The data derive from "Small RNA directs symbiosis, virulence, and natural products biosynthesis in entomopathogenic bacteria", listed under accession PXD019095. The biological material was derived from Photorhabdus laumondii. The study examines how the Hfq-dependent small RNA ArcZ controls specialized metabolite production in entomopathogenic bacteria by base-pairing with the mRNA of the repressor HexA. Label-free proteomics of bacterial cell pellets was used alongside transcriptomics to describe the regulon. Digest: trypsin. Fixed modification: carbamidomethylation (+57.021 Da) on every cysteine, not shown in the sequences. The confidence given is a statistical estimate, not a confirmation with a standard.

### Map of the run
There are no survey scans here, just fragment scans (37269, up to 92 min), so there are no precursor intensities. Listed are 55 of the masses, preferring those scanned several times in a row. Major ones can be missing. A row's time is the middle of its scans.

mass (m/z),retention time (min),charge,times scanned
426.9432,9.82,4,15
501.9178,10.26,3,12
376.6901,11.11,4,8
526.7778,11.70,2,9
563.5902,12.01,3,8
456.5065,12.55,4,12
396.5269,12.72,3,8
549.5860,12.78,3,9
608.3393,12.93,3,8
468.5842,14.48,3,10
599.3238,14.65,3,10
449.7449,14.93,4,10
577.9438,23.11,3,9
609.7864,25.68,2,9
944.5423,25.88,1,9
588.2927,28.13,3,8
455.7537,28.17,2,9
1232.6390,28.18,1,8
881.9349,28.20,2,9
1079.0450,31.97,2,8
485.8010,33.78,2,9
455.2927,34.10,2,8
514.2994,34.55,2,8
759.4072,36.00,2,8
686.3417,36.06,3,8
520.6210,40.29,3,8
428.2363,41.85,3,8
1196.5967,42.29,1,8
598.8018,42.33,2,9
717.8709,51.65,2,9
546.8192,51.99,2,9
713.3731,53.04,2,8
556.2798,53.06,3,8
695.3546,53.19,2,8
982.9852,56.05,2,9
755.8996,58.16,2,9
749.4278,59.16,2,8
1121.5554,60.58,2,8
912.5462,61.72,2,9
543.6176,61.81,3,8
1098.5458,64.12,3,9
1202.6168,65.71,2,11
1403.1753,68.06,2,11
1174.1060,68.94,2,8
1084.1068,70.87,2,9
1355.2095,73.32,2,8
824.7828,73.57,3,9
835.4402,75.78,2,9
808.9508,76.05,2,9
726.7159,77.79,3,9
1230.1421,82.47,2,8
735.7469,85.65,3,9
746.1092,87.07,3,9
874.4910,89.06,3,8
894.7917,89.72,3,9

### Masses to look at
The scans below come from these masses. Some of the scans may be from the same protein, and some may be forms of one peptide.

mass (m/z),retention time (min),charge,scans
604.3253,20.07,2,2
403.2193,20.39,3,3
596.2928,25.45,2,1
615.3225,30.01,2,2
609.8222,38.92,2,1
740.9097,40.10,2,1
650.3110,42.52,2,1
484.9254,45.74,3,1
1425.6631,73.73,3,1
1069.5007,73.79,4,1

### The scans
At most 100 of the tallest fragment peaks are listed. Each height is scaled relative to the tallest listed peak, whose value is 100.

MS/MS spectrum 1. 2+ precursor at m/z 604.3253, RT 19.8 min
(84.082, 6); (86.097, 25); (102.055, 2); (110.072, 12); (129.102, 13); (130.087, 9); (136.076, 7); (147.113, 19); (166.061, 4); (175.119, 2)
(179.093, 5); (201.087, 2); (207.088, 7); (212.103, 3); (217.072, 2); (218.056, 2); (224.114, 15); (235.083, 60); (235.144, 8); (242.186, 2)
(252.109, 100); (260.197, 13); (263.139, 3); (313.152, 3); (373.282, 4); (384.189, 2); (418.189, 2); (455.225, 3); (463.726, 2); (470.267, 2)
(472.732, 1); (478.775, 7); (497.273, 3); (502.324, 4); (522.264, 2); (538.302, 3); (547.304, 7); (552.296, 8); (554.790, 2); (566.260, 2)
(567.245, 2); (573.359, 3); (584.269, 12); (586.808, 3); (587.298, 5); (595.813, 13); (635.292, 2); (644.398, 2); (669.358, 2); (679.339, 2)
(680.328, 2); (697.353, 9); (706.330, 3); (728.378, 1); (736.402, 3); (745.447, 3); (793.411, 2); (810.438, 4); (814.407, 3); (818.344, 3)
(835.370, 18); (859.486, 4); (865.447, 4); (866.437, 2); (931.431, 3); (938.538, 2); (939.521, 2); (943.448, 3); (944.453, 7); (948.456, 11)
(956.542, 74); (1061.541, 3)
Proposed sequence: NHPNTAAEILK - confident
From: RNA polymerase sigma factor RpoD (rpoD, A0A6L9JME3)
Identified fragments:
imm(K-NH3)	84.082
imm(L/I)	86.097
imm(E)	102.055
imm(H)	110.072
y1-H2O	129.102
y1-NH3	130.087
y1	147.113
internal AE	201.087
internal PN	212.103
a2	224.114
b2-NH3	235.083
y2-H2O	242.186
b2	252.109
y2	260.197
internal PNT	313.152
y3	373.282
internal PNTA	384.189
b8²⁺	418.189
internal PNTAA	455.225
y9²⁺	478.775
y4	502.324
b10-H2O²⁺	522.264
y10-H2O²⁺	538.302
y10²⁺	547.304
y5	573.359
internal PNTAAE	584.269
prec-NH3²⁺	595.813
b6	635.292
y6	644.398
b7	706.330
y7	745.447
b8-NH3	818.344
b8	835.370
y8	859.486
b9-NH3	931.431
y9-H2O	938.538
y9-NH3	939.521
b9	948.456
y9	956.542
b10	1061.541

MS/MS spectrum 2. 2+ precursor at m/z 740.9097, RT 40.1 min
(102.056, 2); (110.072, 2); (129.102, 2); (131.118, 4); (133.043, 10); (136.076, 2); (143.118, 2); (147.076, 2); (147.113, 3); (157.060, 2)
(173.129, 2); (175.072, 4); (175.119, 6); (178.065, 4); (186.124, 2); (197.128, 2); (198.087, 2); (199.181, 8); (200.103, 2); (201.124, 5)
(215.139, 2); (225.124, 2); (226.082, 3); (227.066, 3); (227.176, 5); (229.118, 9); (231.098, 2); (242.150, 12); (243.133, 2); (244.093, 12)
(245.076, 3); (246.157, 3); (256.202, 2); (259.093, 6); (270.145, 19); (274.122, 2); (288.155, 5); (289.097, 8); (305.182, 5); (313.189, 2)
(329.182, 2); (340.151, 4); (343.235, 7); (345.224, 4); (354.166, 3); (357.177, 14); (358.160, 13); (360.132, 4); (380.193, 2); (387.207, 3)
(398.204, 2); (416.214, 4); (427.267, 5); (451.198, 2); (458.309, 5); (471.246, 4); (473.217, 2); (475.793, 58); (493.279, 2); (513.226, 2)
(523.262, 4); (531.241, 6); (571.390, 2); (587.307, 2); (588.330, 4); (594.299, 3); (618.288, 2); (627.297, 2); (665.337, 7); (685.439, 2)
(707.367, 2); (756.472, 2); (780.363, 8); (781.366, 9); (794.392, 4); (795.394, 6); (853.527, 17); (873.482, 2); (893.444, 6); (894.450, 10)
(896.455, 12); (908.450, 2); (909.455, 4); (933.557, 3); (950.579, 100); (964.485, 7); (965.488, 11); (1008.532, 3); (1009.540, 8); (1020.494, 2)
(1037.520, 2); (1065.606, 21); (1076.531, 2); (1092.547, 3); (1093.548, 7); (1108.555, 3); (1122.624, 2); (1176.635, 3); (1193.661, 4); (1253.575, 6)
Proposed sequence: SSLQDPPANIIVAR - confident
From: Outer membrane lipoprotein RcsF (rcsF, A0A6L9JSM1)
Identified fragments:
a2	147.076
b2-H2O	157.060
internal SL-CO	173.129
b2	175.072
y1	175.119
internal SL	201.124
internal LQ	242.150
internal QD	244.093
y2	246.157
b3-H2O	270.145
b3	288.155
internal SLQ	329.182
y3	345.224
internal LQD	357.177
internal PPAN	380.193
b4-H2O	398.204
b4	416.214
y8²⁺	427.267
y4	458.309
y9²⁺	475.793
internal PPANI	493.279
b5-H2O	513.226
b5	531.241
y5	571.390
y11-H2O²⁺	588.330
y6	685.439
y7	756.472
y8	853.527
y9-NH3	933.557
y9	950.579
y10	1065.606
y11-NH3	1176.635
y11	1193.661
Probable second peptide in the scan: LLCQALDAAGAGYR [z=2] - b2 227.176, b3 387.207, y5 523.262, y6 594.299, y7 665.337, y8 780.363, y9 893.444, y10 964.485, y11 1092.547

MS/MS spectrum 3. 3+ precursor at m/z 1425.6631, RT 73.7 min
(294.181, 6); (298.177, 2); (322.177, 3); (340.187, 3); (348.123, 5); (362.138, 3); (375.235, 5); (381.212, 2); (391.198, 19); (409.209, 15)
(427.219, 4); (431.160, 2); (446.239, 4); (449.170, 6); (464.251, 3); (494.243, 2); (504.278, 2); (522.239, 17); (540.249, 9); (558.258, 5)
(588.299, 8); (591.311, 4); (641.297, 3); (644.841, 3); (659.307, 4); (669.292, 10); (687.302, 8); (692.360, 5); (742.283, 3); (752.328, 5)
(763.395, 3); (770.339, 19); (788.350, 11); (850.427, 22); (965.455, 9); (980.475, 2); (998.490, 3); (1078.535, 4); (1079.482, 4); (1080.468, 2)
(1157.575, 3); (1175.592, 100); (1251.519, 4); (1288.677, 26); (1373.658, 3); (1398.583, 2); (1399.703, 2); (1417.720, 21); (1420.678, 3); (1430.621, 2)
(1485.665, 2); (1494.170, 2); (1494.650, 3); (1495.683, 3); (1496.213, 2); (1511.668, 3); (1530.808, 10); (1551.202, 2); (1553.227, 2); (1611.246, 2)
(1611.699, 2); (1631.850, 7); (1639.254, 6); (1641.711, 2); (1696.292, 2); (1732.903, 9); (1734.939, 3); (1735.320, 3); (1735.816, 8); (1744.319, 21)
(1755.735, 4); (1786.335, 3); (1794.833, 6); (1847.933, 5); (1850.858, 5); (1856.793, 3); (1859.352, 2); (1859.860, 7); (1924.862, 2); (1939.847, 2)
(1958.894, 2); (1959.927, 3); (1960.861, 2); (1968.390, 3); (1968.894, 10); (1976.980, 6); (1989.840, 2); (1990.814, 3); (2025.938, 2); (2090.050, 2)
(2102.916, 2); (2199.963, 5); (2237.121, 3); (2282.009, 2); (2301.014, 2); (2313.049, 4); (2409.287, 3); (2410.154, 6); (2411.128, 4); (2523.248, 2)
Proposed sequence: EPISMETPIGDDEDSHLGDFIEDTTLELPLDSATSESLR - confident
From: RNA polymerase sigma factor RpoD (rpoD, A0A6L9JME3)
Identified fragments:
internal PIS	298.177
b3-H2O	322.177
b3	340.187
internal SME	348.123
internal MET	362.138
y3	375.235
b4-H2O	409.209
b4	427.219
internal SMET	449.170
y4	504.278
b5-H2O	540.249
b5	558.258
y11²⁺	588.299
y5	591.311
y12²⁺	644.841
a6	659.307
b6-H2O	669.292
b6	687.302
y6	692.360
y7	763.395
b7-H2O	770.339
b7	788.350
y8	850.427
y9	965.455
b9-H2O	980.475
b9	998.490
y10	1078.535
y11-H2O	1157.575
y11	1175.592
y12	1288.677
y13-H2O	1399.703
y13	1417.720
y14	1530.808
y28²⁺	1553.227
y15	1631.850
y30²⁺	1639.254
y16	1732.903
y32-H2O²⁺	1735.320
y32-NH3²⁺	1735.816
y32²⁺	1744.319
y33-NH3²⁺	1786.335
y33²⁺	1794.833
y17	1847.933
y34-NH3²⁺	1850.858
y34²⁺	1859.352
y34²⁺ iso1	1859.860
y18-NH3	1959.927
y36²⁺	1968.390
y36²⁺ iso1	1968.894
y18	1976.980
y19	2090.050
y20	2237.121

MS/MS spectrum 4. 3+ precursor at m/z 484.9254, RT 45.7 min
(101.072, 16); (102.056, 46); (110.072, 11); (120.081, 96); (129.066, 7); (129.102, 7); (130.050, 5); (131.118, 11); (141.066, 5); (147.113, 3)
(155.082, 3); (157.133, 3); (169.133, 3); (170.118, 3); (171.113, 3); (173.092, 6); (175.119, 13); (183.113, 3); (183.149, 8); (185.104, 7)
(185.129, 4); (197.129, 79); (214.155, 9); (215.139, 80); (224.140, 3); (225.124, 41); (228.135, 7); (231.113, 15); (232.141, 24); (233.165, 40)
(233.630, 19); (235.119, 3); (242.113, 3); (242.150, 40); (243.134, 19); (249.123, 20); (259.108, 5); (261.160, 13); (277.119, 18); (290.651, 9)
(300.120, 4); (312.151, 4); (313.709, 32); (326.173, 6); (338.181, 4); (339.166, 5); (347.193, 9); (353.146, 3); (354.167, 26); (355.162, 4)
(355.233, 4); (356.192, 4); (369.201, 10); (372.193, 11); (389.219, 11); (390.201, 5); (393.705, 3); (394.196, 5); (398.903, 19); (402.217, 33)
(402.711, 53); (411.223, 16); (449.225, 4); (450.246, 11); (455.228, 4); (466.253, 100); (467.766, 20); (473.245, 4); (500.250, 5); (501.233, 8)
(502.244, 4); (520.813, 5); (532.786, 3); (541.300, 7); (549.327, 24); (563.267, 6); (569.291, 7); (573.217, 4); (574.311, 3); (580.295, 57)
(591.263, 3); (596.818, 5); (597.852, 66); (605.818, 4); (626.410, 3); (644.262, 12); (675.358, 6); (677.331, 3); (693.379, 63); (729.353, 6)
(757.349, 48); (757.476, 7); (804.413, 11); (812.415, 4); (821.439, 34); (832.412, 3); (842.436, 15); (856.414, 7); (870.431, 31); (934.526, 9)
Proposed sequence: ELEFLQLNPHGR - confident
From: Glutathione S-transferase (GPY51_19725, A0A6L9JQ94)
Identified fragments:
imm(Q)	101.072
a1	102.056
imm(H)	110.072
imm(F)	120.081
y1	175.119
y3²⁺	185.104
internal LQ-CO	214.155
a2	215.139
b2-H2O	225.124
internal LN	228.135
y2	232.141
internal FL-CO	233.165
y4²⁺	233.630
internal PH	235.119
internal LQ	242.150
b2	243.134
internal EF-CO	249.123
internal EF-H2O	259.108
internal FL	261.160
internal EF	277.119
y5²⁺	290.651
y6²⁺	347.193
b3-H2O	354.167
internal LQL	355.233
internal QLN	356.192
y3	369.201
internal LEF-H2O	372.193
internal FLQ	389.219
internal LEF	390.201
y7-NH3²⁺	402.711
y7²⁺	411.223
y4-NH3	449.225
y4	466.253
y8²⁺	467.766
b4-H2O	501.233
b4-H2O iso1	502.244
y9-NH3²⁺	532.786
y9²⁺	541.300
y5-NH3	563.267
y5	580.295
y10-H2O²⁺	596.818
y10²⁺	605.818
y6	693.379
y7-NH3	804.413
y7	821.439
y8	934.526

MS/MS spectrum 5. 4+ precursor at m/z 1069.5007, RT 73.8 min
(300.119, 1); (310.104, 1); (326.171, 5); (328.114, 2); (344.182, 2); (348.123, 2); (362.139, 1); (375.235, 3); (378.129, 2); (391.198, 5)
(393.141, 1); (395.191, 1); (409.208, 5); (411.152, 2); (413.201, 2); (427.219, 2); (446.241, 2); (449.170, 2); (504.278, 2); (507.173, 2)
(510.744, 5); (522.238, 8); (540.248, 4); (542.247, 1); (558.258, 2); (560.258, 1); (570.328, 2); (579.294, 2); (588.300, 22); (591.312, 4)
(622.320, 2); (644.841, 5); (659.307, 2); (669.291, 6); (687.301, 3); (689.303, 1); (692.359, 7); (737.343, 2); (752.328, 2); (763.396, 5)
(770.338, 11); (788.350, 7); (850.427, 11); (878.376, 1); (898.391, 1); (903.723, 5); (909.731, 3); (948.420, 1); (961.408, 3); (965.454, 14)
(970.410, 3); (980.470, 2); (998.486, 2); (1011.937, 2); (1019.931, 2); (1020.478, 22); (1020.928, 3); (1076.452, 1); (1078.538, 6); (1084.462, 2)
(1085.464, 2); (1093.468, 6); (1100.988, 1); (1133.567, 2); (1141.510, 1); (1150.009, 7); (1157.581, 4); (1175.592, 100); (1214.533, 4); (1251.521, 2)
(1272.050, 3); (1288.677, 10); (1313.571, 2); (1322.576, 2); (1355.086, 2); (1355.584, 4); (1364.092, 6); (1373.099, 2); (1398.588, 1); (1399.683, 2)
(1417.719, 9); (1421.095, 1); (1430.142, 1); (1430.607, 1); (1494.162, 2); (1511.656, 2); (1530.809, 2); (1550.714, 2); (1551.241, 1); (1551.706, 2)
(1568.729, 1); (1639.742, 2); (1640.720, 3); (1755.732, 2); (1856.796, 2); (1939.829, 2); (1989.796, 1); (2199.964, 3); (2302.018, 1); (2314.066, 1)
The same neutral mass as scan 3, at another charge and at about the same time. Recurring here: scan 3's y9, y10, y11, y11²⁺, y12, y12²⁺, y13 and y14.
Proposed sequence: EPISMETPIGDDEDSHLGDFIEDTTLELPLDSATSESLR - confident
From: RNA polymerase sigma factor RpoD (rpoD, A0A6L9JME3)
Identified fragments:
internal PLD	326.171
internal TLE	344.182
internal SME	348.123
internal MET	362.139
y3	375.235
b4-H2O	409.208
internal PLDS	413.201
b4	427.219
internal SMET	449.170
y4	504.278
b5-H2O	540.248
b5	558.258
y11-H2O²⁺	579.294
y11²⁺	588.300
y5	591.312
y12²⁺	644.841
a6	659.307
b6-H2O	669.291
b6	687.301
y6	692.359
y7	763.396
b7-H2O	770.338
b7	788.350
y8	850.427
y9-NH3	948.420
y9	965.454
b9-H2O	980.470
b9	998.486
b19²⁺	1019.931
y10	1078.538
b20-H2O²⁺	1084.462
b20²⁺	1093.468
b21²⁺	1150.009
y11-H2O	1157.581
y11	1175.592
b22²⁺	1214.533
b23²⁺	1272.050
y12	1288.677
b24-H2O²⁺	1313.571
b24²⁺	1322.576
b25-H2O²⁺	1364.092
b25²⁺	1373.099
y13	1417.719
b27²⁺	1494.162
y14	1530.809

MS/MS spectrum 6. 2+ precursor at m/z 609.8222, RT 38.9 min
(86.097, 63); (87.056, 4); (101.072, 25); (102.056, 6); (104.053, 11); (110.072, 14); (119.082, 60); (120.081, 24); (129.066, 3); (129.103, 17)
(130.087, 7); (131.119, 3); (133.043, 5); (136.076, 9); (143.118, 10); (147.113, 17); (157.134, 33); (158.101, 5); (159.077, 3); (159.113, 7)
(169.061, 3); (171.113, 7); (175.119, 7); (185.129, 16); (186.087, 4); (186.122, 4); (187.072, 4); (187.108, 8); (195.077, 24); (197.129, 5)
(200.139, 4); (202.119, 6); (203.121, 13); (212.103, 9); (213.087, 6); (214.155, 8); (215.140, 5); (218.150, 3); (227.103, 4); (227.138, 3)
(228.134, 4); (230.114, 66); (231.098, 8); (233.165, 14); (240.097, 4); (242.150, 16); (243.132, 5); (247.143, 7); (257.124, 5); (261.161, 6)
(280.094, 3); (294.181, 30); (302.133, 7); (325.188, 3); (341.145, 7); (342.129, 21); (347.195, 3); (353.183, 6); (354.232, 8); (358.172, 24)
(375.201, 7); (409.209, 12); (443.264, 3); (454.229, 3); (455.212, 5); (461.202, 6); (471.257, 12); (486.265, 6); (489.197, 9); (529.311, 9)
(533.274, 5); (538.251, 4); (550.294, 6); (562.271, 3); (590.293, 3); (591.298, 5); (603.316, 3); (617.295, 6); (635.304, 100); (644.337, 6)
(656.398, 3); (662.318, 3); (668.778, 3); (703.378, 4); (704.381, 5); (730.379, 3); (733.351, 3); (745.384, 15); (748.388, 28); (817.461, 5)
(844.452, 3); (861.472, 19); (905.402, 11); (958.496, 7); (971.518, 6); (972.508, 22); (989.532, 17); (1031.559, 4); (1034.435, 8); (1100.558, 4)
Proposed sequence: TQQLLPEDFK - confident
From: Glutathione S-transferase (GPY51_19725, A0A6L9JQ94)
Identified fragments:
imm(L/I)	86.097
imm(Q)	101.072
imm(E)	102.056
imm(F)	120.081
y1-H2O	129.103
y1-NH3	130.087
y1	147.113
a2	202.119
b2-H2O	212.103
b2-NH3	213.087
internal QL-CO	214.155
internal PE	227.103
b2	230.114
internal QL	242.150
internal QQ	257.124
y2	294.181
b3-NH3	341.145
internal PED	342.129
b3	358.172
y3	409.209
a4	443.264
b4-NH3	454.229
internal LPED	455.212
b4	471.257
y8-H2O²⁺	486.265
internal PEDF	489.197
y4	538.251
y9-H2O²⁺	550.294
y5-H2O	617.295
y5	635.304
y6-H2O	730.379
y6	748.388
y7-NH3	844.452
y7	861.472
y8-H2O	971.518
y8-NH3	972.508
y8	989.532
y9-NH3	1100.558

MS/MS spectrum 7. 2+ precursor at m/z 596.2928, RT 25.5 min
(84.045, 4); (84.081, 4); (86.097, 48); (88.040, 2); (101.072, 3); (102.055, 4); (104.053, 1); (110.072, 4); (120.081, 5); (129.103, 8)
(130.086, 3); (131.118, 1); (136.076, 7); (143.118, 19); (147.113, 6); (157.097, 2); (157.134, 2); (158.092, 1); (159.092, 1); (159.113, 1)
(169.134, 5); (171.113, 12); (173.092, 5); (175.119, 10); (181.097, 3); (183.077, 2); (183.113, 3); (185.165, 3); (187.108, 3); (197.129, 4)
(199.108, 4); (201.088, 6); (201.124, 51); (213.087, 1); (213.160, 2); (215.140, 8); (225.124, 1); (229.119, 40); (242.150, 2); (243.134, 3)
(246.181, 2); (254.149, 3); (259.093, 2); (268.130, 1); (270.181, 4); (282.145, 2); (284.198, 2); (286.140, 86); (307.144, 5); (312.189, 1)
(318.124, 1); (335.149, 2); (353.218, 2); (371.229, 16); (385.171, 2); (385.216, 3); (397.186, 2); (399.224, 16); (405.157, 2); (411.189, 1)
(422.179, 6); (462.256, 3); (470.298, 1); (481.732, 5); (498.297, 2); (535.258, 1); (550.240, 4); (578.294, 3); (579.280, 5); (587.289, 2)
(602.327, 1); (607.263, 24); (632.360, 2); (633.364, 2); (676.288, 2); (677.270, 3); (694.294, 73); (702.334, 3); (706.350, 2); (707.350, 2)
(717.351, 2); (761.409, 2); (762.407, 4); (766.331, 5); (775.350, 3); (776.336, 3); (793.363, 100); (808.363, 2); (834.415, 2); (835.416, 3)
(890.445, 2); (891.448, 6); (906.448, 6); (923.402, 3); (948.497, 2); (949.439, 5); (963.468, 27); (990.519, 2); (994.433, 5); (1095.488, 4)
Proposed sequence: DLGIVSGQSCR - confident
From: Outer membrane lipoprotein RcsF (rcsF, A0A6L9JSM1)
Identified fragments:
imm(Q-NH3)	84.045
imm(L/I)	86.097
a1	88.040
imm(Q)	101.072
internal LG-CO	143.118
y1-NH3	158.092
internal VS-CO	159.113
internal LG	171.113
y1	175.119
internal IV-CO	185.165
internal VS	187.108
a2	201.124
internal IV	213.160
b2	229.119
b3-H2O	268.130
internal GIV	270.181
internal LGI	284.198
b3	286.140
y2-NH3	318.124
y2	335.149
a4	371.229
y7²⁺	397.186
b4	399.224
y3-NH3	405.157
y3	422.179
a5	470.298
b5	498.297
y4	550.240
prec-H2O²⁺	587.289
y5	607.263
y6-H2O	676.288
y6-NH3	677.270
y6	694.294
y7-H2O	775.350
y7-NH3	776.336
y7	793.363
y8	906.448
y9	963.468
Probable second peptide in the scan: EAVEEAVSEVK [z=2] - y1 147.113, b2 201.088, y2 246.181, y4 462.256, y6 632.360, y7 761.409, y8 890.445

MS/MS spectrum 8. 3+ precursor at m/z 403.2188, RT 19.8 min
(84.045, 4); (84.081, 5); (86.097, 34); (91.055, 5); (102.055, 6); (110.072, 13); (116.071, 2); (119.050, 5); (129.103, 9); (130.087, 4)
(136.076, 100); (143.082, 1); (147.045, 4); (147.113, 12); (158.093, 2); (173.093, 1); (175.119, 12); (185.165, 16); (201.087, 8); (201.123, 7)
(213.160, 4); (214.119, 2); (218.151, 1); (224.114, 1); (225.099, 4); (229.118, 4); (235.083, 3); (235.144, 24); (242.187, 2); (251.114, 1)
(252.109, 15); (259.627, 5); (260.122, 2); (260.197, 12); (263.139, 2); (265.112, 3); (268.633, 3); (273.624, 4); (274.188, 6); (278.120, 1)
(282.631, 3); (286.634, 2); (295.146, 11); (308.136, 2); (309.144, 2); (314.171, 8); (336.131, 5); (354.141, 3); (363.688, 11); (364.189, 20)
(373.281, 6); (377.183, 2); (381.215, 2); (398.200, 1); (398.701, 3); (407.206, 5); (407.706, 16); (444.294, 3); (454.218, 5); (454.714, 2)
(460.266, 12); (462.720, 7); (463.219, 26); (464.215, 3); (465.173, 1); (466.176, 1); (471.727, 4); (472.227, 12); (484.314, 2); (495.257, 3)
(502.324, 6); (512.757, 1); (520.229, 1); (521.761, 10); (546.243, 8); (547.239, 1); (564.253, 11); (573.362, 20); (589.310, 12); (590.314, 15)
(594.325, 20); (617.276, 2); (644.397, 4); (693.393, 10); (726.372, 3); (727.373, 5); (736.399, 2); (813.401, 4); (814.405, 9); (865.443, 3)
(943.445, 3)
Same neutral mass as scan 1, in a different charge state and at about the same time. Recurring here: that scan's b2, y1, y2, y3, y4, y5 and y6.
Proposed sequence: NHPNTAAEILK - confident
From: RNA polymerase sigma factor RpoD (rpoD, A0A6L9JME3)
Identified fragments:
imm(E-H2O)	84.045
imm(K-NH3)	84.081
imm(L/I)	86.097
imm(E)	102.055
imm(H)	110.072
y1-H2O	129.103
y1-NH3	130.087
y1	147.113
a2	224.114
b2-NH3	235.083
y2-H2O	242.187
b2	252.109
y2	260.197
b5-H2O²⁺	273.624
b5²⁺	282.631
b6-H2O²⁺	309.144
internal AEI	314.171
y3	373.281
y4-H2O	484.314
y4	502.324
b5-H2O	546.243
b5-H2O iso1	547.239
b5	564.253
y5	573.362
b6-H2O	617.276
y6	644.397
Probable second peptide in the scan: YVESHEWVR [z=3] - y1 175.119, b2 263.139, y2 274.188, y3 460.266, y4 589.310, y5 726.372, y6 813.401

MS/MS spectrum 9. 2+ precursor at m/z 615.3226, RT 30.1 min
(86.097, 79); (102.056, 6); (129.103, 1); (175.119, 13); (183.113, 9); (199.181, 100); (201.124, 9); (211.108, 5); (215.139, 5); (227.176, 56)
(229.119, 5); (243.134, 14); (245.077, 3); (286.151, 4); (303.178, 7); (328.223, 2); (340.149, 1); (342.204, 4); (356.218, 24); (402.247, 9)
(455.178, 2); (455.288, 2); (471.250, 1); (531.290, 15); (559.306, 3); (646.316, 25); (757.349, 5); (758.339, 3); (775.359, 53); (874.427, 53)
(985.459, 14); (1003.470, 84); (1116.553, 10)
Proposed sequence: LLEVEDEVQR - confident
From: RNA polymerase sigma factor RpoD (rpoD, A0A6L9JME3)
Identified fragments:
imm(L/I)	86.097
imm(E)	102.056
y1	175.119
a2	199.181
internal EV-CO	201.124
internal EV-H2O	211.108
internal LE-CO	215.139
b2	227.176
internal EV	229.119
internal LE	243.134
internal ED	245.077
y2-NH3	286.151
y2	303.178
a3	328.223
internal LEV	342.204
b3	356.218
y3	402.247
b4	455.288
internal LEVE	471.250
y4	531.290
y5	646.316
y6-H2O	757.349
y6-NH3	758.339
y6	775.359
y7	874.427
y8-H2O	985.459
y8	1003.470
y9	1116.553

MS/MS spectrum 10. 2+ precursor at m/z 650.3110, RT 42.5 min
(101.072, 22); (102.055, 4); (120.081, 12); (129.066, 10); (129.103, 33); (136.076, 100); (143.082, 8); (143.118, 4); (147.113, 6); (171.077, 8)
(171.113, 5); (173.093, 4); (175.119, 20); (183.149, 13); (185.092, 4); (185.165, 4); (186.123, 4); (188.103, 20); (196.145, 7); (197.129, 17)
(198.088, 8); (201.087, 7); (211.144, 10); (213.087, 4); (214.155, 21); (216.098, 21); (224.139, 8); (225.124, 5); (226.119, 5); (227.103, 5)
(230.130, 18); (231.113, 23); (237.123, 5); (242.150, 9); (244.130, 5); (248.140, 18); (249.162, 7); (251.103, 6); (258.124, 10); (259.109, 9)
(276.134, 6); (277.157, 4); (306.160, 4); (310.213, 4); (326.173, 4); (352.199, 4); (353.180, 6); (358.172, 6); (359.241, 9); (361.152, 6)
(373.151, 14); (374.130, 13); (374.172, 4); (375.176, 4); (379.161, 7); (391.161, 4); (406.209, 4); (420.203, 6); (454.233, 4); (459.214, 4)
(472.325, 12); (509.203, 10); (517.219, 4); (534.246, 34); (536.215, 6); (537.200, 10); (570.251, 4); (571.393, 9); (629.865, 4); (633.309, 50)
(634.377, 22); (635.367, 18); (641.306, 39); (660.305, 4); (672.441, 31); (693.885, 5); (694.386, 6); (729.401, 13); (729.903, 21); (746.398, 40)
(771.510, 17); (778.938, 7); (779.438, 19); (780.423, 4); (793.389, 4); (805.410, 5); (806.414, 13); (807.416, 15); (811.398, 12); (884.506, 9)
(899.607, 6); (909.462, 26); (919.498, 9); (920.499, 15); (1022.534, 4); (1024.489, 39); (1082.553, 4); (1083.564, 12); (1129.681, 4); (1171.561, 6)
Proposed sequence: QFDYLVNNMR - confident
From: RNA polymerase sigma factor RpoD (rpoD, A0A6L9JME3)
Identified fragments:
a1	101.072
imm(F)	120.081
imm(Y)	136.076
y1	175.119
a2	248.140
internal YL-CO	249.162
b2-H2O	258.124
b2-NH3	259.109
b2	276.134
internal YL	277.157
y2	306.160
b3-H2O	373.151
b3	391.161
y3	420.203
y4-NH3	517.219
y4	534.246
b4-H2O	536.215
b4-NH3	537.200
y5	633.309
prec-H2O²⁺	641.306
y6	746.398
y7	909.462
y8	1024.489
y9	1171.561
Probable second peptide in the scan: QLQTGGKDPLVAEENDKVTVIALR [z=4] - b2 242.150, y3 359.241, y4 472.325, y5 571.393, y6 672.441, y7 771.510, y8 899.607

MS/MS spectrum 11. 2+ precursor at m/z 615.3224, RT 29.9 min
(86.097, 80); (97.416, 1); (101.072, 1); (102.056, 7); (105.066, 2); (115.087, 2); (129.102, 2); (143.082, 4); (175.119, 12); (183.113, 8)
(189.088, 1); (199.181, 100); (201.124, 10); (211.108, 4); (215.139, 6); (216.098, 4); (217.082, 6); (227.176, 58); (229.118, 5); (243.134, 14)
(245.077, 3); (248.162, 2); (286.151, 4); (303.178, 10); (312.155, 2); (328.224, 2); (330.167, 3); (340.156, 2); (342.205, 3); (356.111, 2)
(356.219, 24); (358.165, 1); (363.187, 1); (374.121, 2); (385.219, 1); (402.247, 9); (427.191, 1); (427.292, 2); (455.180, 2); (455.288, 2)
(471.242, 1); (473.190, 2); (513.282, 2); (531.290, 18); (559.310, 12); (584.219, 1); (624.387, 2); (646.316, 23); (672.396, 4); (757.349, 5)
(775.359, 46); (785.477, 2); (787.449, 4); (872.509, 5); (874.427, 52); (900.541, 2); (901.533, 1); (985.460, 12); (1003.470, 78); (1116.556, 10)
Same precursor as scan 9 and at about the same time. Shared peaks include scan 9's y2, y3, y4, y5, y6, y7, y8 and y9.
Proposed sequence: LLEVEDEVQR - confident
From: RNA polymerase sigma factor RpoD (rpoD, A0A6L9JME3)
Identified fragments:
imm(L/I)	86.097
imm(Q)	101.072
imm(E)	102.056
y1	175.119
a2	199.181
internal EV-CO	201.124
internal EV-H2O	211.108
internal LE-CO	215.139
internal ED-CO	217.082
b2	227.176
internal EV	229.118
internal LE	243.134
internal ED	245.077
y2-NH3	286.151
y2	303.178
a3	328.224
internal EVE-H2O	340.156
internal LEV	342.205
internal EDE-H2O	356.111
b3	356.219
internal EVE	358.165
internal EDE	374.121
y3-NH3	385.219
y3	402.247
a4	427.292
b4	455.288
internal LEVE	471.242
internal EVED	473.190
y4-H2O	513.282
y4	531.290
y5	646.316
y6-H2O	757.349
y6	775.359
y7	874.427
y8-H2O	985.460
y8	1003.470
y9	1116.556

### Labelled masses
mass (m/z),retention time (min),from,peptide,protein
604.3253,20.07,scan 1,NHPNTAAEILK,rpoD
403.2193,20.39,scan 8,NHPNTAAEILK,rpoD
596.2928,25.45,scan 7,DLGIVSGQSCR,rcsF
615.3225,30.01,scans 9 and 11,LLEVEDEVQR,rpoD
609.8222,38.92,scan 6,TQQLLPEDFK,Glutathione S-transferase (A0A6L9JQ94)
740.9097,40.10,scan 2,SSLQDPPANIIVAR,rcsF
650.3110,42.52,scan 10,QFDYLVNNMR,rpoD
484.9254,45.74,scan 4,ELEFLQLNPHGR,Glutathione S-transferase (A0A6L9JQ94)
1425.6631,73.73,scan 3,EPISMETPIGDDEDSHLGDFIEDTTLELPLDSATSESLR,rpoD
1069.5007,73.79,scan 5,EPISMETPIGDDEDSHLGDFIEDTTLELPLDSATSESLR,rpoD

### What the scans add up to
- Scans 1, 3, 5, 8, 9, 10 and 11: 4 peptides of RNA polymerase sigma factor RpoD (rpoD, A0A6L9JME3). These scans cover residues 242-252, 266-275, 331-340 and 504-542 of its 614 residues.
- Scans 2 and 7: 2 peptides of Outer membrane lipoprotein RcsF (rcsF, A0A6L9JSM1). These scans cover residues 65-89 of its 132 residues.
- Scans 4 and 6: 2 peptides of Glutathione S-transferase (GPY51_19725, A0A6L9JQ94). These scans cover residues 40-51 and 78-87 of its 207 residues.